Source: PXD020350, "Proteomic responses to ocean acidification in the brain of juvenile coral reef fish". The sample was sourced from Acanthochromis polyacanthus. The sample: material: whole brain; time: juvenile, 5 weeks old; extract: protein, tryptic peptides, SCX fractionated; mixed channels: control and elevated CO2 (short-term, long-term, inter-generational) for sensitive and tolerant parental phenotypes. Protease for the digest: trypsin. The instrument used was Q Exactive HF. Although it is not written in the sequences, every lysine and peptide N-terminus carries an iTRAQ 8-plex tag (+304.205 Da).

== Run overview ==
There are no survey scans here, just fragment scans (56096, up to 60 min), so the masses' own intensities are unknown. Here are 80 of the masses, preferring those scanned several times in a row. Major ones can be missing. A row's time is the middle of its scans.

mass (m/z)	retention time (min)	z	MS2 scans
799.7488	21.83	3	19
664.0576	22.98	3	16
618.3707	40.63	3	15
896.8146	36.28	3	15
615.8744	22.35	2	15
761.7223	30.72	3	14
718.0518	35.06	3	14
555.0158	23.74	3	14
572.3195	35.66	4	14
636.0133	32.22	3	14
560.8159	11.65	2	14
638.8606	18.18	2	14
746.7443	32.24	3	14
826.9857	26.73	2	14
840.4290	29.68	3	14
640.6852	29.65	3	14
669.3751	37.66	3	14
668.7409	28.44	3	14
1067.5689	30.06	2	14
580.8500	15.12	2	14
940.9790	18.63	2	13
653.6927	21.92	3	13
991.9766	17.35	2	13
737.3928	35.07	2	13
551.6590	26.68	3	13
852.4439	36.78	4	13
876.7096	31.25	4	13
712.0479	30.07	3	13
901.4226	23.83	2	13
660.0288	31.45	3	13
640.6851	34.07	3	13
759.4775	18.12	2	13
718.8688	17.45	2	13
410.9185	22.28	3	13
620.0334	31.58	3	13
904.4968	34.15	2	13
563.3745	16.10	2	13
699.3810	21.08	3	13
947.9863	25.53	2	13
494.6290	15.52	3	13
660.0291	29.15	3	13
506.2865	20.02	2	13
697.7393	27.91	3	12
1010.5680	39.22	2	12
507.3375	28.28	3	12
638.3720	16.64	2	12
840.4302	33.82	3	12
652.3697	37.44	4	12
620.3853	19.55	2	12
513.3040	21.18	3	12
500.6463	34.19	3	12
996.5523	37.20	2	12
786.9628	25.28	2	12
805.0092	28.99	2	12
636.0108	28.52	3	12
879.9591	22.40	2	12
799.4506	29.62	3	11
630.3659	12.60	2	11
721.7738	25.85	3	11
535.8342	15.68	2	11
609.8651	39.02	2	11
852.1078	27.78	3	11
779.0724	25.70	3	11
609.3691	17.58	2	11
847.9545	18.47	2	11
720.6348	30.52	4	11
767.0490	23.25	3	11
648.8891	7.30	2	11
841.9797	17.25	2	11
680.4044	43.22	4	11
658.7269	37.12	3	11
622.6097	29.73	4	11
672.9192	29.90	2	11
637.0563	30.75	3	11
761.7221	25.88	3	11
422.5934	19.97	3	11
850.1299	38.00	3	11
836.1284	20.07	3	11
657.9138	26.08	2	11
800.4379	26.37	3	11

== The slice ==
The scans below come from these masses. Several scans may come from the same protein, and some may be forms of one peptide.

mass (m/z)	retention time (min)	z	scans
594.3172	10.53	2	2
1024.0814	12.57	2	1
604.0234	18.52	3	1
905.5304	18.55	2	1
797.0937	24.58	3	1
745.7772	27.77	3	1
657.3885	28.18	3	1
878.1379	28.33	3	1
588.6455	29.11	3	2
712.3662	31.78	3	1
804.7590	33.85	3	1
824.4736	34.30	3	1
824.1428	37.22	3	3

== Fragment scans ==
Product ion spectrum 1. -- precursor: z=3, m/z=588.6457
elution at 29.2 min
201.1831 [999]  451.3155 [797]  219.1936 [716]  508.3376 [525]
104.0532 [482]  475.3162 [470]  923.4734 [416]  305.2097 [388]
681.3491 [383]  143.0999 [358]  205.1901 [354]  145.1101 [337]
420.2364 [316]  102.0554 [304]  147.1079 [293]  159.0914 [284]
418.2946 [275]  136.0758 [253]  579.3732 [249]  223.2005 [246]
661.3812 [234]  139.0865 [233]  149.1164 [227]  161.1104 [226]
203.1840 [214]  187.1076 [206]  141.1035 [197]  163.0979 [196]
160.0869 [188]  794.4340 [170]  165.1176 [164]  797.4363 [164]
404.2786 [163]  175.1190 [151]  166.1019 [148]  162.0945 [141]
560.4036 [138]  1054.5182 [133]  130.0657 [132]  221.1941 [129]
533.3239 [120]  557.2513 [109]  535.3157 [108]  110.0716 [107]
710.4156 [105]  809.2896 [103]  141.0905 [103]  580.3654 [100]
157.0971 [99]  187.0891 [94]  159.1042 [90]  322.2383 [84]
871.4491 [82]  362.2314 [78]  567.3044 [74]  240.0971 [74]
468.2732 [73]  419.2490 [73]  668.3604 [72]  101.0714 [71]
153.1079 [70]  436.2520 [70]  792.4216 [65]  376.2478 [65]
Top hit: DFNLEMMAGK (prob. 99%)
From: Prostaglandin D2 synthase b, tandem duplicate 1 (A0A3Q1GM51)
Identified fragments:
201.1831 [999](?)  451.3155 [797](y1)  219.1936 [716](?)  508.3376 [525](y2)
104.0532 [482](immonium M)  475.3162 [470](?)  923.4734 [416](b5)  305.2097 [388](whole tag)
681.3491 [383](b3)  143.0999 [358](?)  205.1901 [354](?)  145.1101 [337](?)
420.2364 [316](b1)  102.0554 [304](immonium E)  147.1079 [293](?)  159.0914 [284](?)
418.2946 [275](?)  136.0758 [253](?)  579.3732 [249](y3)  223.2005 [246](?)
661.3812 [234](?)  139.0865 [233](?)  149.1164 [227](?)  161.1104 [226](?)
203.1840 [214](?)  187.1076 [206](?)  141.1035 [197](?)  163.0979 [196](?)
160.0869 [188](?)  794.4340 [170](b4)  165.1176 [164](?)  797.4363 [164](?)
404.2786 [163](?)  175.1190 [151](?)  166.1019 [148](?)  162.0945 [141](?)
560.4036 [138](?)  1054.5182 [133](b6)  130.0657 [132](?)  221.1941 [129](?)
533.3239 [120](?)  557.2513 [109](?)  535.3157 [108](?)  110.0716 [107](?)
710.4156 [105](y4)  809.2896 [103](?)  141.0905 [103](?)  580.3654 [100](?)
157.0971 [99](?)  187.0891 [94](?)  159.1042 [90](?)  322.2383 [84](?)
871.4491 [82](?)  362.2314 [78](?)  567.3044 [74](b2)  240.0971 [74](?)
468.2732 [73](?)  419.2490 [73](?)  668.3604 [72](?)  101.0714 [71](?)
153.1079 [70](?)  436.2520 [70](?)  792.4216 [65](?)  376.2478 [65](?)

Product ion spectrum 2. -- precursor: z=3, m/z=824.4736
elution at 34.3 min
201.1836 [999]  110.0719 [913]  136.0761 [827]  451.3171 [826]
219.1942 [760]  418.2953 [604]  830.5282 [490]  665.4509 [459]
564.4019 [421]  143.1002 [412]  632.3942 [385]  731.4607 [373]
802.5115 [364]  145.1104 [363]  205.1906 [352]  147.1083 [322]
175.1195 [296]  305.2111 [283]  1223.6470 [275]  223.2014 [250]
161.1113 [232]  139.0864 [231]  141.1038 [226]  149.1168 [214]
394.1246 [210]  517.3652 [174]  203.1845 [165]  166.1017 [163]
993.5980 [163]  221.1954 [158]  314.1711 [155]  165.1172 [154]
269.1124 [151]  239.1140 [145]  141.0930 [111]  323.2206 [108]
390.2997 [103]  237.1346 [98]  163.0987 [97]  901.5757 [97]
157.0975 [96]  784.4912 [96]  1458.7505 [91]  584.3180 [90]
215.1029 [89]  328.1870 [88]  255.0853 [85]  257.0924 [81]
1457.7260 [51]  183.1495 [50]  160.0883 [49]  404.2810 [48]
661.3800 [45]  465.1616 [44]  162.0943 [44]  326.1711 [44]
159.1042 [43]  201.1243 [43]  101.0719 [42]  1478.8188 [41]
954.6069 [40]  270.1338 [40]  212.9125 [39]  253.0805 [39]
Top hit: IVDVVYN[+0.9840]DYALVHTIK (prob. 95%)
From: Prostaglandin D2 synthase b, tandem duplicate 1 (A0A3Q1GM51)
Identified fragments:
201.1836 [999](?)  110.0719 [913](immonium H)  136.0761 [827](immonium Y)  451.3171 [826](y1)
219.1942 [760](?)  418.2953 [604](b1)  830.5282 [490](b5)  665.4509 [459](y3)
564.4019 [421](y2)  143.1002 [412](?)  632.3942 [385](b3)  731.4607 [373](b4)
802.5115 [364](y4)  145.1104 [363](?)  205.1906 [352](?)  147.1083 [322](?)
175.1195 [296](?)  305.2111 [283](whole tag)  1223.6470 [275](b8)  223.2014 [250](?)
161.1113 [232](?)  139.0864 [231](?)  141.1038 [226](?)  149.1168 [214](?)
394.1246 [210](internal YN[+0.9840]D)  517.3652 [174](b2)  203.1845 [165](?)  166.1017 [163](?)
993.5980 [163](b6)  221.1954 [158](?)  314.1711 [155](internal VDV)  165.1172 [154](?)
269.1124 [151](?)  239.1140 [145](internal HT)  141.0930 [111](?)  323.2206 [108](?)
390.2997 [103](a1)  237.1346 [98](internal VH)  163.0987 [97](?)  901.5757 [97](y5)
157.0975 [96](?)  784.4912 [96](y4-H2O)  1458.7505 [91](?)  584.3180 [90](?)
215.1029 [89](internal VD)  328.1870 [88](?)  255.0853 [85](?)  257.0924 [81](?)
1457.7260 [51](?)  183.1495 [50](?)  160.0883 [49](?)  404.2810 [48](?)
661.3800 [45](?)  465.1616 [44](internal N[+0.9840]DYA)  162.0943 [44](?)  326.1711 [44](?)
159.1042 [43](?)  201.1243 [43](?)  101.0719 [42](?)  1478.8188 [41](y10)
954.6069 [40](?)  270.1338 [40](?)  212.9125 [39](?)  253.0805 [39](?)

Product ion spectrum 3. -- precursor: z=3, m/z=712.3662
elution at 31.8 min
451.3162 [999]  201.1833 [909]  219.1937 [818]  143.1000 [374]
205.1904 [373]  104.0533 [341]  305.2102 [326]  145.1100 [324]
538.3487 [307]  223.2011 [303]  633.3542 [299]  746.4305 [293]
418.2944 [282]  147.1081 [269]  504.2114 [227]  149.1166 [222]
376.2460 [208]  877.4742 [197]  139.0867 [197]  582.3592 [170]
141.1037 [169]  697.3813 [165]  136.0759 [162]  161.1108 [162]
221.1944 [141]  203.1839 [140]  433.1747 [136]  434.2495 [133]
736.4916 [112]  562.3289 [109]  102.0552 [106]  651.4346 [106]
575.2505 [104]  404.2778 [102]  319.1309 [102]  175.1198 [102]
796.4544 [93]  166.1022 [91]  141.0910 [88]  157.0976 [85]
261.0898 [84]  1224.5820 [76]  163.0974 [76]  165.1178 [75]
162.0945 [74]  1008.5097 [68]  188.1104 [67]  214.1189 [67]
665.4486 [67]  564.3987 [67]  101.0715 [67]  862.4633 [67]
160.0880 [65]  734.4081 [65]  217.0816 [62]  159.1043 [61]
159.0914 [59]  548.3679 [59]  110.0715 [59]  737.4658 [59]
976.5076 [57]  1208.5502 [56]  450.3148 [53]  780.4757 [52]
Top hit: EAQLMMSEMELSK (prob. 90%)
From: Mitochondrial proton/calcium exchanger protein (A0A3Q1FHZ0)
Identified fragments:
451.3162 [999](y1)  201.1833 [909](?)  219.1937 [818](?)  143.1000 [374](?)
205.1904 [373](?)  104.0533 [341](immonium M)  305.2102 [326](whole tag)  145.1100 [324](?)
538.3487 [307](y2)  223.2011 [303](?)  633.3542 [299](b3)  746.4305 [293](b4)
418.2944 [282](?)  147.1081 [269](?)  504.2114 [227](?)  149.1166 [222](?)
376.2460 [208](?)  877.4742 [197](b5)  139.0867 [197](?)  582.3592 [170](?)
141.1037 [169](?)  697.3813 [165](?)  136.0759 [162](?)  161.1108 [162](?)
221.1944 [141](?)  203.1839 [140](?)  433.1747 [136](?)  434.2495 [133](b1)
736.4916 [112](?)  562.3289 [109](?)  102.0552 [106](immonium E)  651.4346 [106](y3)
575.2505 [104](?)  404.2778 [102](?)  319.1309 [102](?)  175.1198 [102](?)
796.4544 [93](?)  166.1022 [91](?)  141.0910 [88](?)  157.0976 [85](?)
261.0898 [84](?)  1224.5820 [76](b8)  163.0974 [76](?)  165.1178 [75](?)
162.0945 [74](?)  1008.5097 [68](b6)  188.1104 [67](?)  214.1189 [67](?)
665.4486 [67](?)  564.3987 [67](?)  101.0715 [67](immonium Q)  862.4633 [67](?)
160.0880 [65](?)  734.4081 [65](?)  217.0816 [62](?)  159.1043 [61](?)
159.0914 [59](?)  548.3679 [59](?)  110.0715 [59](?)  737.4658 [59](?)
976.5076 [57](?)  1208.5502 [56](?)  450.3148 [53](?)  780.4757 [52](y4)

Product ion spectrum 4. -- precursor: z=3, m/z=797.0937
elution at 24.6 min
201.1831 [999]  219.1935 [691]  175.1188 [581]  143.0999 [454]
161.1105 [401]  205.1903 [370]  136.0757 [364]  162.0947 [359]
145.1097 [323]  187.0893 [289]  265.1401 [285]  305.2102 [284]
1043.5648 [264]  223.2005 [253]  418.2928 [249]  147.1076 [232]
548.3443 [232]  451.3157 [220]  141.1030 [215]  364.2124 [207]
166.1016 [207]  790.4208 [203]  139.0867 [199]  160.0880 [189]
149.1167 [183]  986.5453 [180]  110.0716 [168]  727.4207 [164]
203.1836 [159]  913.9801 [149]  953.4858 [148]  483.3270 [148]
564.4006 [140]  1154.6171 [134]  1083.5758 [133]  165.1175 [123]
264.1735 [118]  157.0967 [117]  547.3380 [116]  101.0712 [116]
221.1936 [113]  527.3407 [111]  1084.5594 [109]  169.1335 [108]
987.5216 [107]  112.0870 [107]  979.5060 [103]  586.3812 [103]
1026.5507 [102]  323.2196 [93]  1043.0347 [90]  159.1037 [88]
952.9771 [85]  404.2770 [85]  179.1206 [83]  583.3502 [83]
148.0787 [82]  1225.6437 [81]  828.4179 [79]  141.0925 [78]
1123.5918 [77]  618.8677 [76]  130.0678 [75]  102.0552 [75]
Top hit: LEEGGPVYSPTLDAEPVRR (prob. 90%)
From: Mitochondrial proton/calcium exchanger protein (A0A3Q1FHZ0)
Identified fragments:
201.1831 [999](?)  219.1935 [691](?)  175.1188 [581](y1)  143.0999 [454](?)
161.1105 [401](?)  205.1903 [370](?)  136.0757 [364](immonium Y)  162.0947 [359](?)
145.1097 [323](?)  187.0893 [289](?)  265.1401 [285](?)  305.2102 [284](whole tag)
1043.5648 [264](?)  223.2005 [253](?)  418.2928 [249](b1)  147.1076 [232](?)
548.3443 [232](?)  451.3157 [220](?)  141.1030 [215](?)  364.2124 [207](y6++)
166.1016 [207](?)  790.4208 [203](b5)  139.0867 [199](?)  160.0880 [189](?)
149.1167 [183](?)  986.5453 [180](b7)  110.0716 [168](?)  727.4207 [164](y6)
203.1836 [159](?)  913.9801 [149](?)  953.4858 [148](?)  483.3270 [148](?)
564.4006 [140](?)  1154.6171 [134](?)  1083.5758 [133](?)  165.1175 [123](?)
264.1735 [118](y4++)  157.0967 [117](?)  547.3380 [116](b2)  101.0712 [116](?)
221.1936 [113](?)  527.3407 [111](y4)  1084.5594 [109](?)  169.1335 [108](?)
987.5216 [107](?)  112.0870 [107](immonium R-NH3)  979.5060 [103](?)  586.3812 [103](?)
1026.5507 [102](?)  323.2196 [93](?)  1043.0347 [90](?)  159.1037 [88](?)
952.9771 [85](?)  404.2770 [85](?)  179.1206 [83](?)  583.3502 [83](?)
148.0787 [82](?)  1225.6437 [81](?)  828.4179 [79](?)  141.0925 [78](?)
1123.5918 [77](?)  618.8677 [76](?)  130.0678 [75](?)  102.0552 [75](immonium E)

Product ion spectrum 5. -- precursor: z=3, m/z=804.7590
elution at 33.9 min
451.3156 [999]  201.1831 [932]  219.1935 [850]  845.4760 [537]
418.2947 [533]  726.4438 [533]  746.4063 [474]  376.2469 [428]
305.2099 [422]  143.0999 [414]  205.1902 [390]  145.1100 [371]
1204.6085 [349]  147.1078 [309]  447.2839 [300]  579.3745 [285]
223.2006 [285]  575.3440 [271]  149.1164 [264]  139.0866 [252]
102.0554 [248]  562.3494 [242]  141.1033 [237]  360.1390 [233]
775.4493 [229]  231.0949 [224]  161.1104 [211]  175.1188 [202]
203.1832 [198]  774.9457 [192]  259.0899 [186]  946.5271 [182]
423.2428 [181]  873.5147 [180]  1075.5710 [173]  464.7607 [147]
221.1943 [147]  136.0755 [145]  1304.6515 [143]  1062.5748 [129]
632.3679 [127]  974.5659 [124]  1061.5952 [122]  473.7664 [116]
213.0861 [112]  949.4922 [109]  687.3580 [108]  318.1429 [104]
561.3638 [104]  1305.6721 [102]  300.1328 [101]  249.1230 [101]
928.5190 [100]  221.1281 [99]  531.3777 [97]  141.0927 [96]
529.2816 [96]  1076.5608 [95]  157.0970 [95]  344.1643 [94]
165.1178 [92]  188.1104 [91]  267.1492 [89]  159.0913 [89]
Top hit: AAQGNVTEEFSTFFQK (prob. 99%)
From: Mitochondrial proton/calcium exchanger protein (A0A3Q1FHZ0)
Identified fragments:
451.3156 [999](y1)  201.1831 [932](?)  219.1935 [850](?)  845.4760 [537](b6)
418.2947 [533](?)  726.4438 [533](y3)  746.4063 [474](b5)  376.2469 [428](b1)
305.2099 [422](whole tag)  143.0999 [414](?)  205.1902 [390](?)  145.1100 [371](?)
1204.6085 [349](b9)  147.1078 [309](?)  447.2839 [300](b2)  579.3745 [285](y2)
223.2006 [285](?)  575.3440 [271](b3)  149.1164 [264](?)  139.0866 [252](?)
102.0554 [248](immonium E)  562.3494 [242](y2-NH3)  141.1033 [237](?)  360.1390 [233](internal TEE)
775.4493 [229](?)  231.0949 [224](?)  161.1104 [211](?)  175.1188 [202](?)
203.1832 [198](?)  774.9457 [192](?)  259.0899 [186](?)  946.5271 [182](b7)
423.2428 [181](?)  873.5147 [180](y4)  1075.5710 [173](b8)  464.7607 [147](?)
221.1943 [147](?)  136.0755 [145](?)  1304.6515 [143](?)  1062.5748 [129](?)
632.3679 [127](b4)  974.5659 [124](y5)  1061.5952 [122](y6)  473.7664 [116](?)
213.0861 [112](?)  949.4922 [109](?)  687.3580 [108](?)  318.1429 [104](?)
561.3638 [104](y2-H2O)  1305.6721 [102](?)  300.1328 [101](?)  249.1230 [101](?)
928.5190 [100](b7-H2O)  221.1281 [99](?)  531.3777 [97](?)  141.0927 [96](?)
529.2816 [96](?)  1076.5608 [95](?)  157.0970 [95](?)  344.1643 [94](?)
165.1178 [92](?)  188.1104 [91](?)  267.1492 [89](?)  159.0913 [89](?)

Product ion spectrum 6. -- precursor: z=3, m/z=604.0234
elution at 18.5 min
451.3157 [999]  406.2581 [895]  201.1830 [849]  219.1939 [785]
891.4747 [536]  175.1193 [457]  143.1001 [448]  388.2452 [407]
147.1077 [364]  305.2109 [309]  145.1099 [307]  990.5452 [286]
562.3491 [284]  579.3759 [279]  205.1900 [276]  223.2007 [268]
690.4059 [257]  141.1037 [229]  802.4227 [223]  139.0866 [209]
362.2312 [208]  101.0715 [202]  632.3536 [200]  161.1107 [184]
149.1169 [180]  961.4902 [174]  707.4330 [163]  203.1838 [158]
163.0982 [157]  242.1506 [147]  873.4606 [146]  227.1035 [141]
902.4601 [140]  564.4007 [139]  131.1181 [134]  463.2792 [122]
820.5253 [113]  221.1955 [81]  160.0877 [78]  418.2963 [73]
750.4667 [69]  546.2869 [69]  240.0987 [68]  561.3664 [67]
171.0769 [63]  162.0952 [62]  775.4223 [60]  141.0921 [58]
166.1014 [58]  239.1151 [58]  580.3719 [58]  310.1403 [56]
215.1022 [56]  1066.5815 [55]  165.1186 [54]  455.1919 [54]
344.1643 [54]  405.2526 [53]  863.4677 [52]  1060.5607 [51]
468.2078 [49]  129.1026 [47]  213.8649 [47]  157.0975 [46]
Top hit: TPETSAVLQQK (prob. 99%)
From: Prostaglandin D2 synthase b, tandem duplicate 1 (A0A3Q1GM51)
Identified fragments:
451.3157 [999](y1)  406.2581 [895](b1)  201.1830 [849](?)  219.1939 [785](?)
891.4747 [536](b6)  175.1193 [457](?)  143.1001 [448](?)  388.2452 [407](?)
147.1077 [364](?)  305.2109 [309](whole tag)  145.1099 [307](?)  990.5452 [286](b7)
562.3491 [284](y2-NH3)  579.3759 [279](y2)  205.1900 [276](?)  223.2007 [268](?)
690.4059 [257](y3-NH3)  141.1037 [229](?)  802.4227 [223](b5-H2O)  139.0866 [209](?)
362.2312 [208](?)  101.0715 [202](immonium Q)  632.3536 [200](b3)  161.1107 [184](?)
149.1169 [180](?)  961.4902 [174](?)  707.4330 [163](y3)  203.1838 [158](?)
163.0982 [157](?)  242.1506 [147](?)  873.4606 [146](b6-H2O)  227.1035 [141](?)
902.4601 [140](?)  564.4007 [139](?)  131.1181 [134](?)  463.2792 [122](?)
820.5253 [113](y4)  221.1955 [81](?)  160.0877 [78](?)  418.2963 [73](?)
750.4667 [69](?)  546.2869 [69](?)  240.0987 [68](?)  561.3664 [67](y2-H2O)
171.0769 [63](?)  162.0952 [62](?)  775.4223 [60](?)  141.0921 [58](?)
166.1014 [58](?)  239.1151 [58](?)  580.3719 [58](?)  310.1403 [56](?)
215.1022 [56](?)  1066.5815 [55](?)  165.1186 [54](?)  455.1919 [54](?)
344.1643 [54](?)  405.2526 [53](?)  863.4677 [52](?)  1060.5607 [51](?)
468.2078 [49](?)  129.1026 [47](?)  213.8649 [47](?)  157.0975 [46](?)

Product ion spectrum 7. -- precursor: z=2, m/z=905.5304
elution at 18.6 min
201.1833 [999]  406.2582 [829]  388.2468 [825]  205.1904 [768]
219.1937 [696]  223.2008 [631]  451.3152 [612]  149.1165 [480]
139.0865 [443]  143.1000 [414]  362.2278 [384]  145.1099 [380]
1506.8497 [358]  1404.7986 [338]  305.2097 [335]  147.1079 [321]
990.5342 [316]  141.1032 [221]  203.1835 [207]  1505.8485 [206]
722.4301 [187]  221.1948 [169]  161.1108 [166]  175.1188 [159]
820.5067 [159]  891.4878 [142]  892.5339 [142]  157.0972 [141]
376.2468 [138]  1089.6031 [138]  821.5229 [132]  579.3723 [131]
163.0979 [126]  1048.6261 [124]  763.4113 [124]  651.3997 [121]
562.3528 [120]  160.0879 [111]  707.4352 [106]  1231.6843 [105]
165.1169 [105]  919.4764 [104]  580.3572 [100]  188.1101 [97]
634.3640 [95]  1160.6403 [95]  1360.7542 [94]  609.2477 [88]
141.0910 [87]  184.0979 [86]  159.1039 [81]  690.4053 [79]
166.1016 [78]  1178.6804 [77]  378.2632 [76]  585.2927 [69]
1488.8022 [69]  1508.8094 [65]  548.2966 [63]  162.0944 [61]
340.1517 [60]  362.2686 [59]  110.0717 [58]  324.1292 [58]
The same neutral mass as scan 6, at another charge and at about the same time. The peaks in common include scan 6's b1, b6, b7, y1, y2, y3 and y4.
Top hit: TPETSAVLQQK (prob. 99%)
From: Prostaglandin D2 synthase b, tandem duplicate 1 (A0A3Q1GM51)
Identified fragments:
201.1833 [999](?)  406.2582 [829](b1)  388.2468 [825](?)  205.1904 [768](?)
219.1937 [696](?)  223.2008 [631](?)  451.3152 [612](y1)  149.1165 [480](?)
139.0865 [443](?)  143.1000 [414](?)  362.2278 [384](?)  145.1099 [380](?)
1506.8497 [358](?)  1404.7986 [338](y10)  305.2097 [335](whole tag)  147.1079 [321](?)
990.5342 [316](b7)  141.1032 [221](?)  203.1835 [207](?)  1505.8485 [206](?)
722.4301 [187](?)  221.1948 [169](?)  161.1108 [166](?)  175.1188 [159](?)
820.5067 [159](y4)  891.4878 [142](b6)  892.5339 [142](?)  157.0972 [141](?)
376.2468 [138](?)  1089.6031 [138](?)  821.5229 [132](?)  579.3723 [131](y2)
163.0979 [126](?)  1048.6261 [124](?)  763.4113 [124](?)  651.3997 [121](?)
562.3528 [120](y2-NH3)  160.0879 [111](?)  707.4352 [106](y3)  1231.6843 [105](b9)
165.1169 [105](?)  919.4764 [104](?)  580.3572 [100](?)  188.1101 [97](?)
634.3640 [95](?)  1160.6403 [95](?)  1360.7542 [94](?)  609.2477 [88](?)
141.0910 [87](?)  184.0979 [86](?)  159.1039 [81](?)  690.4053 [79](y3-NH3)
166.1016 [78](?)  1178.6804 [77](y8)  378.2632 [76](a1)  585.2927 [69](?)
1488.8022 [69](?)  1508.8094 [65](?)  548.2966 [63](?)  162.0944 [61](?)
340.1517 [60](?)  362.2686 [59](?)  110.0717 [58](?)  324.1292 [58](?)

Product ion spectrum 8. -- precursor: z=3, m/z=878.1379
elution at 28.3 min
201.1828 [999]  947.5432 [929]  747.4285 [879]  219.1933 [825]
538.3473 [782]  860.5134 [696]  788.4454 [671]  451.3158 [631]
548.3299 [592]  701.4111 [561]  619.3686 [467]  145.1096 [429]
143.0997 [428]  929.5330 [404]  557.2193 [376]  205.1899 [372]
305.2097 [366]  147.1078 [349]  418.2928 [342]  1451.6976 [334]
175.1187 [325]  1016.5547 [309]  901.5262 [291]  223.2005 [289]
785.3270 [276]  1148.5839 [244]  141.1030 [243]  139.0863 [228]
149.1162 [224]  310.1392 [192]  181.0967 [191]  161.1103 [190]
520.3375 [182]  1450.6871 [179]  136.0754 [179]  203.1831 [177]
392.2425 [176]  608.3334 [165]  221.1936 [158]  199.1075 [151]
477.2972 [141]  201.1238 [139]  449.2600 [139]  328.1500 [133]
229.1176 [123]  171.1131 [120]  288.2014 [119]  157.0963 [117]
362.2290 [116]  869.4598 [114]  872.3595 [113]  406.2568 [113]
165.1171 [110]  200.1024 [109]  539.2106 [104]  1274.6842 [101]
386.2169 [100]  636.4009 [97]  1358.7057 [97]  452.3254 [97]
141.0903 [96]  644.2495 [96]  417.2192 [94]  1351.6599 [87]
Top hit: SGVAQLSPTEGGDLDLSYSK (prob. 99%)
From: Prostaglandin D2 synthase b, tandem duplicate 1 (A0A3Q1GM51)
Identified fragments:
201.1828 [999](?)  947.5432 [929](b7)  747.4285 [879](b5)  219.1933 [825](?)
538.3473 [782](y2)  860.5134 [696](b6)  788.4454 [671](y4)  451.3158 [631](y1)
548.3299 [592](b3)  701.4111 [561](y3)  619.3686 [467](b4)  145.1096 [429](?)
143.0997 [428](?)  929.5330 [404](b7-H2O)  557.2193 [376](internal PTEGGD)  205.1899 [372](?)
305.2097 [366](whole tag)  147.1078 [349](?)  418.2928 [342](?)  1451.6976 [334](?)
175.1187 [325](?)  1016.5547 [309](y6)  901.5262 [291](y5)  223.2005 [289](?)
785.3270 [276](?)  1148.5839 [244](?)  141.1030 [243](?)  139.0863 [228](?)
149.1162 [224](?)  310.1392 [192](internal PTE-H2O)  181.0967 [191](internal PT-H2O)  161.1103 [190](?)
520.3375 [182](a3)  1450.6871 [179](?)  136.0754 [179](immonium Y)  203.1831 [177](?)
392.2425 [176](b1)  608.3334 [165](?)  221.1936 [158](?)  199.1075 [151](internal PT)
477.2972 [141](?)  201.1238 [139](internal LS)  449.2600 [139](b2)  328.1500 [133](internal PTE)
229.1176 [123](internal DL)  171.1131 [120](internal VA)  288.2014 [119](?)  157.0963 [117](internal GV)
362.2290 [116](?)  869.4598 [114](?)  872.3595 [113](?)  406.2568 [113](?)
165.1171 [110](?)  200.1024 [109](internal AQ)  539.2106 [104](?)  1274.6842 [101](b10)
386.2169 [100](?)  636.4009 [97](?)  1358.7057 [97](y10)  452.3254 [97](?)
141.0903 [96](?)  644.2495 [96](?)  417.2192 [94](?)  1351.6599 [87](?)

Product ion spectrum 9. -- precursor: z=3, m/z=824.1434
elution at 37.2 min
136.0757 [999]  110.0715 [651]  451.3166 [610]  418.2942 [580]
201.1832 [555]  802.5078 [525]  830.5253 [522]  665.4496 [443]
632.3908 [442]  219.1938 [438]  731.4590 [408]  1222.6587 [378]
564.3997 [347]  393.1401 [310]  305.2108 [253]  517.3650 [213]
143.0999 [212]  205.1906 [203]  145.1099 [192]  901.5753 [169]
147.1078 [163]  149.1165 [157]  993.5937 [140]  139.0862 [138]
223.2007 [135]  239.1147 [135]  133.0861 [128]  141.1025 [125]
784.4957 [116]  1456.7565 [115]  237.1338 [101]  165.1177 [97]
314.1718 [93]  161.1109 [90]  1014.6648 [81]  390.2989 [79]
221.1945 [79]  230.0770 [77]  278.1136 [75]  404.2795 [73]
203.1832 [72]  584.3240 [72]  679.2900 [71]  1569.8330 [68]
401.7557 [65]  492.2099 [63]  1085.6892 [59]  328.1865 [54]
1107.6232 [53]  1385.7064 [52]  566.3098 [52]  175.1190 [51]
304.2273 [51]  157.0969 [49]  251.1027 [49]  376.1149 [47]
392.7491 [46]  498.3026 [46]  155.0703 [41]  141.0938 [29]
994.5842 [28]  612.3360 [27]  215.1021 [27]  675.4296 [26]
Against scan 2, this peptide measures about 0.99 Da lighter. The peaks in common include that scan's b4, b5, b6, y1, y2, y3, y4 and y5. Moved by the same mass: scan 2's b8 to 1222.6587.
Top hit: IVDVVYNDYALVHTIK (prob. 99%)
From: Prostaglandin D2 synthase b, tandem duplicate 1 (A0A3Q1GM51)
Identified fragments:
136.0757 [999](immonium Y)  110.0715 [651](immonium H)  451.3166 [610](y1)  418.2942 [580](b1)
201.1832 [555](?)  802.5078 [525](y4)  830.5253 [522](b5)  665.4496 [443](y3)
632.3908 [442](b3)  219.1938 [438](?)  731.4590 [408](b4)  1222.6587 [378](b8)
564.3997 [347](y2)  393.1401 [310](internal YND)  305.2108 [253](whole tag)  517.3650 [213](b2)
143.0999 [212](?)  205.1906 [203](?)  145.1099 [192](?)  901.5753 [169](y5)
147.1078 [163](?)  149.1165 [157](?)  993.5937 [140](b6)  139.0862 [138](?)
223.2007 [135](?)  239.1147 [135](internal HT)  133.0861 [128](?)  141.1025 [125](?)
784.4957 [116](y4-H2O)  1456.7565 [115](b10)  237.1338 [101](internal VH)  165.1177 [97](?)
314.1718 [93](internal VDV)  161.1109 [90](?)  1014.6648 [81](y6)  390.2989 [79](a1)
221.1945 [79](?)  230.0770 [77](internal ND)  278.1136 [75](internal YN)  404.2795 [73](?)
203.1832 [72](?)  584.3240 [72](?)  679.2900 [71](?)  1569.8330 [68](b11)
401.7557 [65](y4++)  492.2099 [63](internal VYND)  1085.6892 [59](y7)  328.1865 [54](?)
1107.6232 [53](b7)  1385.7064 [52](b9)  566.3098 [52](?)  175.1190 [51](?)
304.2273 [51](?)  157.0969 [49](?)  251.1027 [49](?)  376.1149 [47](?)
392.7491 [46](y4-H2O++)  498.3026 [46](?)  155.0703 [41](?)  141.0938 [29](?)
994.5842 [28](?)  612.3360 [27](?)  215.1021 [27](internal VD)  675.4296 [26](?)

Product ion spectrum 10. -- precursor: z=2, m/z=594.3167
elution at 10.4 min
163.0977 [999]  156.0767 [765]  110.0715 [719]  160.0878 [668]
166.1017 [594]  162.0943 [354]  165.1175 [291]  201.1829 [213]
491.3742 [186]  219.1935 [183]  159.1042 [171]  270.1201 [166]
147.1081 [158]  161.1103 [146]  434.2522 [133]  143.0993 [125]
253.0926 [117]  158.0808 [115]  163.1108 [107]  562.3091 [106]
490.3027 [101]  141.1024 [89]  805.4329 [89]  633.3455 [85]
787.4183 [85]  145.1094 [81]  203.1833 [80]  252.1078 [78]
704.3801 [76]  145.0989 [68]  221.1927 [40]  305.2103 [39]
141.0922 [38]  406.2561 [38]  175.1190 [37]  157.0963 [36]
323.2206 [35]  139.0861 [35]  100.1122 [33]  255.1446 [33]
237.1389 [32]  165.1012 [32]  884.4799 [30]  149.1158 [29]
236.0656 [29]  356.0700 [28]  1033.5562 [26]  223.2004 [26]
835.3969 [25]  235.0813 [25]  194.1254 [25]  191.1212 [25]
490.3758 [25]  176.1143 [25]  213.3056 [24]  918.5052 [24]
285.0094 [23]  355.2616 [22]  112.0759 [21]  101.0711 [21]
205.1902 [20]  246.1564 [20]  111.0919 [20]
Top hit: EQAATLNH (prob. 99%)
From: Mitochondrial proton/calcium exchanger protein (A0A3Q1FHZ0)
Identified fragments:
163.0977 [999](?)  156.0767 [765](y1)  110.0715 [719](immonium H)  160.0878 [668](?)
166.1017 [594](?)  162.0943 [354](?)  165.1175 [291](?)  201.1829 [213](?)
491.3742 [186](?)  219.1935 [183](?)  159.1042 [171](?)  270.1201 [166](y2)
147.1081 [158](?)  161.1103 [146](?)  434.2522 [133](b1)  143.0993 [125](?)
253.0926 [117](y2-NH3)  158.0808 [115](?)  163.1108 [107](?)  562.3091 [106](b2)
490.3027 [101](?)  141.1024 [89](?)  805.4329 [89](b5)  633.3455 [85](b3)
787.4183 [85](b5-H2O)  145.1094 [81](?)  203.1833 [80](?)  252.1078 [78](y2-H2O)
704.3801 [76](b4)  145.0989 [68](?)  221.1927 [40](?)  305.2103 [39](whole tag)
141.0922 [38](?)  406.2561 [38](a1)  175.1190 [37](?)  157.0963 [36](?)
323.2206 [35](?)  139.0861 [35](?)  100.1122 [33](?)  255.1446 [33](?)
237.1389 [32](?)  165.1012 [32](?)  884.4799 [30](?)  149.1158 [29](?)
236.0656 [29](?)  356.0700 [28](?)  1033.5562 [26](?)  223.2004 [26](?)
835.3969 [25](?)  235.0813 [25](?)  194.1254 [25](?)  191.1212 [25](?)
490.3758 [25](?)  176.1143 [25](?)  213.3056 [24](?)  918.5052 [24](b6)
285.0094 [23](?)  355.2616 [22](?)  112.0759 [21](?)  101.0711 [21](immonium Q)
205.1902 [20](?)  246.1564 [20](?)  111.0919 [20](?)

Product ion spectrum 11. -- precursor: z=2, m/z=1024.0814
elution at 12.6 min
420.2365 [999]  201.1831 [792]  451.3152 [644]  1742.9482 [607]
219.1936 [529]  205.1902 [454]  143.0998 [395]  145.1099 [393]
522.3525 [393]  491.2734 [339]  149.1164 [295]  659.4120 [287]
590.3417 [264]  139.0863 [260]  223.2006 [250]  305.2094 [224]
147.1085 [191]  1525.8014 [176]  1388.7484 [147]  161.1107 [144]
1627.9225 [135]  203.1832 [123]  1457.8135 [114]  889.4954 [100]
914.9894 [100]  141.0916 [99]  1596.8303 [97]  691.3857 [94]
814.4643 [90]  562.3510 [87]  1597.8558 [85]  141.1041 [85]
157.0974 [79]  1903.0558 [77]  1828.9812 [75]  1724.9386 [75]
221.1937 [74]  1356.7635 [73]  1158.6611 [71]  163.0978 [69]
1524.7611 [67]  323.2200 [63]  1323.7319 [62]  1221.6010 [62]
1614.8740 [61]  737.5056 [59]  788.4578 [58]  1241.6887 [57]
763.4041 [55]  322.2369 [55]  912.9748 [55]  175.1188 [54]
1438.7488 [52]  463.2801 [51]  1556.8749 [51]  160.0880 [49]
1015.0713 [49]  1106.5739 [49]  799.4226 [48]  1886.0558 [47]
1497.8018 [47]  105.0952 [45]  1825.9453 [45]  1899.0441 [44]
Top hit: unknown

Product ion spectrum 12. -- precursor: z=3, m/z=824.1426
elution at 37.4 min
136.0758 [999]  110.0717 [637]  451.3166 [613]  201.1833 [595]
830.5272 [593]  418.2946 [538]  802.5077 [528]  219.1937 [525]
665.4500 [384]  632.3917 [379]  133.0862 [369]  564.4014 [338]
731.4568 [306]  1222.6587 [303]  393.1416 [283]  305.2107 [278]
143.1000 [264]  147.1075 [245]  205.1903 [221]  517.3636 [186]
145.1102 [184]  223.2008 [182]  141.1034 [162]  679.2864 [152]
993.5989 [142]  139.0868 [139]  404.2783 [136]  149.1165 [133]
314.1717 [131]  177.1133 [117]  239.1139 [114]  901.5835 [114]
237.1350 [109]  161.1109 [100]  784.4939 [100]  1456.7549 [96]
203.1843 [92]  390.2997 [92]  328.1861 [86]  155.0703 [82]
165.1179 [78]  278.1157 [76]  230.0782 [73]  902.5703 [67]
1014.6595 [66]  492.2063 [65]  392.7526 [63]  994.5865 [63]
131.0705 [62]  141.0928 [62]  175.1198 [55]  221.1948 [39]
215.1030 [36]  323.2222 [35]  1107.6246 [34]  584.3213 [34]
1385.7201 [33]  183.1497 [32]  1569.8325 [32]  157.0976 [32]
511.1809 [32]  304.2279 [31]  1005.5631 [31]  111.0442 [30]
Same precursor as scan 9 and at about the same time. Shared peaks include that scan's b10, b11, y1, y2, y3, y4, y5 and y6.
Top hit: IVDVVYNDYALVHTIK (prob. 99%)
From: Prostaglandin D2 synthase b, tandem duplicate 1 (A0A3Q1GM51)
Identified fragments:
136.0758 [999](immonium Y)  110.0717 [637](immonium H)  451.3166 [613](y1)  201.1833 [595](?)
830.5272 [593](b5)  418.2946 [538](b1)  802.5077 [528](y4)  219.1937 [525](?)
665.4500 [384](y3)  632.3917 [379](b3)  133.0862 [369](?)  564.4014 [338](y2)
731.4568 [306](b4)  1222.6587 [303](b8)  393.1416 [283](internal YND)  305.2107 [278](whole tag)
143.1000 [264](?)  147.1075 [245](?)  205.1903 [221](?)  517.3636 [186](b2)
145.1102 [184](?)  223.2008 [182](?)  141.1034 [162](?)  679.2864 [152](?)
993.5989 [142](b6)  139.0868 [139](?)  404.2783 [136](?)  149.1165 [133](?)
314.1717 [131](internal VDV)  177.1133 [117](?)  239.1139 [114](internal HT)  901.5835 [114](y5)
237.1350 [109](internal VH)  161.1109 [100](?)  784.4939 [100](y4-H2O)  1456.7549 [96](b10)
203.1843 [92](?)  390.2997 [92](a1)  328.1861 [86](?)  155.0703 [82](?)
165.1179 [78](?)  278.1157 [76](?)  230.0782 [73](internal ND)  902.5703 [67](?)
1014.6595 [66](y6)  492.2063 [65](internal VYND)  392.7526 [63](y4-H2O++)  994.5865 [63](?)
131.0705 [62](?)  141.0928 [62](?)  175.1198 [55](?)  221.1948 [39](?)
215.1030 [36](internal VD)  323.2222 [35](?)  1107.6246 [34](b7)  584.3213 [34](?)
1385.7201 [33](b9)  183.1497 [32](?)  1569.8325 [32](b11)  157.0976 [32](?)
511.1809 [32](?)  304.2279 [31](?)  1005.5631 [31](?)  111.0442 [30](?)

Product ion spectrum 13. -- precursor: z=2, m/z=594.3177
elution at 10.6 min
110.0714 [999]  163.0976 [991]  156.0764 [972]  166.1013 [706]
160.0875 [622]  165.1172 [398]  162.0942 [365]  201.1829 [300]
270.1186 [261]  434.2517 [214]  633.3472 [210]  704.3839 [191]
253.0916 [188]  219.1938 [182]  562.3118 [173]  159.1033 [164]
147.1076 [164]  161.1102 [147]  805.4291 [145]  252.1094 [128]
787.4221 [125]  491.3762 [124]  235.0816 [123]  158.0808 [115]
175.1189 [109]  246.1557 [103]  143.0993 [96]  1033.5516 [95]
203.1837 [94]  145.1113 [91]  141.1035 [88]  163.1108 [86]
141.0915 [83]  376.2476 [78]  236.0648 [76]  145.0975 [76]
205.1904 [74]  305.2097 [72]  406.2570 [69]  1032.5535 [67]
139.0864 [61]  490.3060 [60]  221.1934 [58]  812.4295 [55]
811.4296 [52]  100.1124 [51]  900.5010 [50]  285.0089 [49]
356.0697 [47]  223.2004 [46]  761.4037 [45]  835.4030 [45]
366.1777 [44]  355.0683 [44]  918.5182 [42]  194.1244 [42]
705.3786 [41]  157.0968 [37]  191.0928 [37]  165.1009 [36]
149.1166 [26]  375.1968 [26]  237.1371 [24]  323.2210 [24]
The same precursor as scan 10 and at about the same time. Shared peaks include scan 10's b1, b2, b3, b4, b5, b6, y1 and y2.
Top hit: EQAATLNH (prob. 99%)
From: Mitochondrial proton/calcium exchanger protein (A0A3Q1FHZ0)
Identified fragments:
110.0714 [999](immonium H)  163.0976 [991](?)  156.0764 [972](y1)  166.1013 [706](?)
160.0875 [622](?)  165.1172 [398](?)  162.0942 [365](?)  201.1829 [300](?)
270.1186 [261](y2)  434.2517 [214](b1)  633.3472 [210](b3)  704.3839 [191](b4)
253.0916 [188](y2-NH3)  219.1938 [182](?)  562.3118 [173](b2)  159.1033 [164](?)
147.1076 [164](?)  161.1102 [147](?)  805.4291 [145](b5)  252.1094 [128](y2-H2O)
787.4221 [125](b5-H2O)  491.3762 [124](?)  235.0816 [123](?)  158.0808 [115](?)
175.1189 [109](?)  246.1557 [103](?)  143.0993 [96](?)  1033.5516 [95](?)
203.1837 [94](?)  145.1113 [91](?)  141.1035 [88](?)  163.1108 [86](?)
141.0915 [83](?)  376.2476 [78](?)  236.0648 [76](?)  145.0975 [76](?)
205.1904 [74](?)  305.2097 [72](whole tag)  406.2570 [69](a1)  1032.5535 [67](b7)
139.0864 [61](?)  490.3060 [60](?)  221.1934 [58](?)  812.4295 [55](?)
811.4296 [52](?)  100.1124 [51](?)  900.5010 [50](b6-H2O)  285.0089 [49](?)
356.0697 [47](?)  223.2004 [46](?)  761.4037 [45](?)  835.4030 [45](?)
366.1777 [44](y3-NH3)  355.0683 [44](?)  918.5182 [42](b6)  194.1244 [42](?)
705.3786 [41](?)  157.0968 [37](?)  191.0928 [37](?)  165.1009 [36](?)
149.1166 [26](?)  375.1968 [26](?)  237.1371 [24](?)  323.2210 [24](?)

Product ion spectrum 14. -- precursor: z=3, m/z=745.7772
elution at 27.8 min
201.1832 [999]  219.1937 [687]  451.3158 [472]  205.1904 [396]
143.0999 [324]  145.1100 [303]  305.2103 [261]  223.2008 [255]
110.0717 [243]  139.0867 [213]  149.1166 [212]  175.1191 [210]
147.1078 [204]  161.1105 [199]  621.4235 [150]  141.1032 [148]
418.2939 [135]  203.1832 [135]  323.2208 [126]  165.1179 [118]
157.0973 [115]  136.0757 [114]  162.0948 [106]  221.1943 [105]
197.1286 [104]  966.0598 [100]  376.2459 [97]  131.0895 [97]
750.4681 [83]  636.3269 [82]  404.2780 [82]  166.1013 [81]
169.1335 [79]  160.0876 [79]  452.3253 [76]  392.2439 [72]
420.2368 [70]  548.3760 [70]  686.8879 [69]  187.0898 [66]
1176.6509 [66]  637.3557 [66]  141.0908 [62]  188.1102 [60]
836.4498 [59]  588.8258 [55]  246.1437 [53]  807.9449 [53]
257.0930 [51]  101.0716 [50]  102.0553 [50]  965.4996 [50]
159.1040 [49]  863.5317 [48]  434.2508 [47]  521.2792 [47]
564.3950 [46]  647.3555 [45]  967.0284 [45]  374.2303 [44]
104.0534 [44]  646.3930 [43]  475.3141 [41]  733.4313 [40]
Top hit: SEVLRDTAPVIEGIK (prob. 90%)
From: Mitochondrial proton/calcium exchanger protein (A0A3Q1FHZ0)
Identified fragments:
201.1832 [999](?)  219.1937 [687](?)  451.3158 [472](y1)  205.1904 [396](?)
143.0999 [324](?)  145.1100 [303](?)  305.2103 [261](whole tag)  223.2008 [255](?)
110.0717 [243](?)  139.0867 [213](?)  149.1166 [212](?)  175.1191 [210](?)
147.1078 [204](?)  161.1105 [199](?)  621.4235 [150](y3)  141.1032 [148](?)
418.2939 [135](?)  203.1832 [135](?)  323.2208 [126](?)  165.1179 [118](?)
157.0973 [115](?)  136.0757 [114](?)  162.0948 [106](?)  221.1943 [105](?)
197.1286 [104](?)  966.0598 [100](?)  376.2459 [97](?)  131.0895 [97](?)
750.4681 [83](y4)  636.3269 [82](?)  404.2780 [82](?)  166.1013 [81](?)
169.1335 [79](?)  160.0876 [79](?)  452.3253 [76](?)  392.2439 [72](b1)
420.2368 [70](?)  548.3760 [70](?)  686.8879 [69](b10++)  187.0898 [66](?)
1176.6509 [66](b8)  637.3557 [66](b9++)  141.0908 [62](?)  188.1102 [60](?)
836.4498 [59](b13++)  588.8258 [55](b8++)  246.1437 [53](?)  807.9449 [53](b12++)
257.0930 [51](?)  101.0716 [50](?)  102.0553 [50](immonium E)  965.4996 [50](?)
159.1040 [49](?)  863.5317 [48](y5)  434.2508 [47](?)  521.2792 [47](b2)
564.3950 [46](y2)  647.3555 [45](?)  967.0284 [45](?)  374.2303 [44](?)
104.0534 [44](?)  646.3930 [43](?)  475.3141 [41](?)  733.4313 [40](b4)

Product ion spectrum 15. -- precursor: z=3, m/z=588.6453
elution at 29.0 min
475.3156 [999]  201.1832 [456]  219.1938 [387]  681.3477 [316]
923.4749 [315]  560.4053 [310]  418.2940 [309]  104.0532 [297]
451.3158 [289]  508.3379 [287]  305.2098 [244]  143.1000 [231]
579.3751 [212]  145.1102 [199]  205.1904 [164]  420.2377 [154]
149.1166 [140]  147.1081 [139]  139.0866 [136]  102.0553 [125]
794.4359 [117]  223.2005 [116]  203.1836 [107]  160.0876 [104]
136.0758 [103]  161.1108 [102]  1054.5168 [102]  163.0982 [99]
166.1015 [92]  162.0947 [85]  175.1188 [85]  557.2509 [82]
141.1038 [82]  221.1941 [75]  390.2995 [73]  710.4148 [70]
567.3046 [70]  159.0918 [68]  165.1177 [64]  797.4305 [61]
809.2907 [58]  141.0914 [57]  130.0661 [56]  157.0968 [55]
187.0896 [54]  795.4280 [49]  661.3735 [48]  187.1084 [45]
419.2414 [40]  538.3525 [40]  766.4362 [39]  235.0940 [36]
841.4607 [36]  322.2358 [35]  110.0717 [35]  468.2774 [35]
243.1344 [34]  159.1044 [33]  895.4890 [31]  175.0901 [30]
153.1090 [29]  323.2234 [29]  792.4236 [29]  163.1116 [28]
The same precursor as scan 1 and at about the same time. Recurring here: that scan's b3, b4, b5, b6, y1, y2, y3 and y4.
Top hit: DFNLEMMAGK (prob. 99%)
From: Prostaglandin D2 synthase b, tandem duplicate 1 (A0A3Q1GM51)
Identified fragments:
475.3156 [999](?)  201.1832 [456](?)  219.1938 [387](?)  681.3477 [316](b3)
923.4749 [315](b5)  560.4053 [310](?)  418.2940 [309](?)  104.0532 [297](immonium M)
451.3158 [289](y1)  508.3379 [287](y2)  305.2098 [244](whole tag)  143.1000 [231](?)
579.3751 [212](y3)  145.1102 [199](?)  205.1904 [164](?)  420.2377 [154](b1)
149.1166 [140](?)  147.1081 [139](?)  139.0866 [136](?)  102.0553 [125](immonium E)
794.4359 [117](b4)  223.2005 [116](?)  203.1836 [107](?)  160.0876 [104](?)
136.0758 [103](?)  161.1108 [102](?)  1054.5168 [102](b6)  163.0982 [99](?)
166.1015 [92](?)  162.0947 [85](?)  175.1188 [85](?)  557.2509 [82](?)
141.1038 [82](?)  221.1941 [75](?)  390.2995 [73](?)  710.4148 [70](y4)
567.3046 [70](b2)  159.0918 [68](?)  165.1177 [64](?)  797.4305 [61](?)
809.2907 [58](?)  141.0914 [57](?)  130.0661 [56](?)  157.0968 [55](?)
187.0896 [54](?)  795.4280 [49](?)  661.3735 [48](?)  187.1084 [45](?)
419.2414 [40](?)  538.3525 [40](?)  766.4362 [39](a4)  235.0940 [36](?)
841.4607 [36](y5)  322.2358 [35](?)  110.0717 [35](?)  468.2774 [35](?)
243.1344 [34](?)  159.1044 [33](?)  895.4890 [31](?)  175.0901 [30](?)
153.1090 [29](?)  323.2234 [29](?)  792.4236 [29](?)  163.1116 [28](?)

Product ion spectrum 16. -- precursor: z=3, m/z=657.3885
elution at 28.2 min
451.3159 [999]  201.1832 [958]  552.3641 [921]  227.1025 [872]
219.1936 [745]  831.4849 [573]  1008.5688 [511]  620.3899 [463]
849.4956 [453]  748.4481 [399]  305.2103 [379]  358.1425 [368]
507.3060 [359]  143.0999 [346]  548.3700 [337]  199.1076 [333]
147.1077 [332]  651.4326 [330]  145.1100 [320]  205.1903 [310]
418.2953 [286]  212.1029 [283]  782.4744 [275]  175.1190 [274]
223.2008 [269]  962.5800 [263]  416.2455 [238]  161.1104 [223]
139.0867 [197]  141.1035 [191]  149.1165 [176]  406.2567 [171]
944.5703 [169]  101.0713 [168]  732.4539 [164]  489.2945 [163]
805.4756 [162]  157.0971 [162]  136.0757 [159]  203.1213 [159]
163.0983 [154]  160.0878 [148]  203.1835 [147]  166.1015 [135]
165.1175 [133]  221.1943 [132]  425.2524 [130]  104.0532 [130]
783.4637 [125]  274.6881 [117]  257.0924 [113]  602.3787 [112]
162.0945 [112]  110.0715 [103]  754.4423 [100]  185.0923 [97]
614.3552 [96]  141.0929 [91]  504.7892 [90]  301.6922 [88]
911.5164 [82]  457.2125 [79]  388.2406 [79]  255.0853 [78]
Top hit: TTLQTLPEMVTK (prob. 99%)
From: Mitochondrial proton/calcium exchanger protein (A0A3Q1FHZ0)
Identified fragments:
451.3159 [999](y1)  201.1832 [958](?)  552.3641 [921](y2)  227.1025 [872](?)
219.1936 [745](?)  831.4849 [573](b5-H2O)  1008.5688 [511](y6)  620.3899 [463](b3)
849.4956 [453](b5)  748.4481 [399](b4)  305.2103 [379](whole tag)  358.1425 [368](internal PEM)
507.3060 [359](b2)  143.0999 [346](?)  548.3700 [337](?)  199.1076 [333](?)
147.1077 [332](?)  651.4326 [330](y3)  145.1100 [320](?)  205.1903 [310](?)
418.2953 [286](?)  212.1029 [283](?)  782.4744 [275](y4)  175.1190 [274](?)
223.2008 [269](?)  962.5800 [263](b6)  416.2455 [238](?)  161.1104 [223](?)
139.0867 [197](?)  141.1035 [191](?)  149.1165 [176](?)  406.2567 [171](b1)
944.5703 [169](b6-H2O)  101.0713 [168](immonium Q)  732.4539 [164](?)  489.2945 [163](b2-H2O)
805.4756 [162](?)  157.0971 [162](?)  136.0757 [159](?)  203.1213 [159](?)
163.0983 [154](?)  160.0878 [148](?)  203.1835 [147](?)  166.1015 [135](?)
165.1175 [133](?)  221.1943 [132](?)  425.2524 [130](?)  104.0532 [130](immonium M)
783.4637 [125](?)  274.6881 [117](?)  257.0924 [113](?)  602.3787 [112](b3-H2O)
162.0945 [112](?)  110.0715 [103](?)  754.4423 [100](?)  185.0923 [97](?)
614.3552 [96](?)  141.0929 [91](?)  504.7892 [90](y6++)  301.6922 [88](?)
911.5164 [82](y5)  457.2125 [79](internal PEMV)  388.2406 [79](?)  255.0853 [78](?)

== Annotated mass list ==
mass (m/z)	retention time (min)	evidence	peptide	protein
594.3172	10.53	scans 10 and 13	EQAATLNH	Mitochondrial proton/calcium exchanger protein (A0A3Q1FHZ0)
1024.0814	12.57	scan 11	unassigned	-
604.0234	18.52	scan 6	TPETSAVLQQK	Prostaglandin D2 synthase b, tandem duplicate 1 (A0A3Q1GM51)
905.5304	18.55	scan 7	TPETSAVLQQK	Prostaglandin D2 synthase b, tandem duplicate 1 (A0A3Q1GM51)
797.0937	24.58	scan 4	LEEGGPVYSPTLDAEPVRR	Mitochondrial proton/calcium exchanger protein (A0A3Q1FHZ0)
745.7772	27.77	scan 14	SEVLRDTAPVIEGIK	Mitochondrial proton/calcium exchanger protein (A0A3Q1FHZ0)
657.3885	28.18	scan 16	TTLQTLPEMVTK	Mitochondrial proton/calcium exchanger protein (A0A3Q1FHZ0)
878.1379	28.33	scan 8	SGVAQLSPTEGGDLDLSYSK	Prostaglandin D2 synthase b, tandem duplicate 1 (A0A3Q1GM51)
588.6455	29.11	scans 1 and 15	DFNLEMMAGK	Prostaglandin D2 synthase b, tandem duplicate 1 (A0A3Q1GM51)
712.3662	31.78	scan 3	EAQLMMSEMELSK	Mitochondrial proton/calcium exchanger protein (A0A3Q1FHZ0)
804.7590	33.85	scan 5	AAQGNVTEEFSTFFQK	Mitochondrial proton/calcium exchanger protein (A0A3Q1FHZ0)
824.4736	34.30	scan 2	IVDVVYN[+0.9840]DYALVHTIK	Prostaglandin D2 synthase b, tandem duplicate 1 (A0A3Q1GM51)
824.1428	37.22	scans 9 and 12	IVDVVYNDYALVHTIK	Prostaglandin D2 synthase b, tandem duplicate 1 (A0A3Q1GM51)

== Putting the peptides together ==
- Scans 1, 2, 6, 7, 8, 9, 12 and 15: 4 peptides of Prostaglandin D2 synthase b, tandem duplicate 1 (A0A3Q1GM51). These scans cover residues 27-36, 58-77, 115-130 and 179-189 of its 225 residues.
- Scans 3, 4, 5, 10, 13, 14 and 16: 6 peptides of Mitochondrial proton/calcium exchanger protein (A0A3Q1FHZ0). These scans cover residues 145-163, 289-304, 447-471, 534-548 and 753-760 of its 760 residues.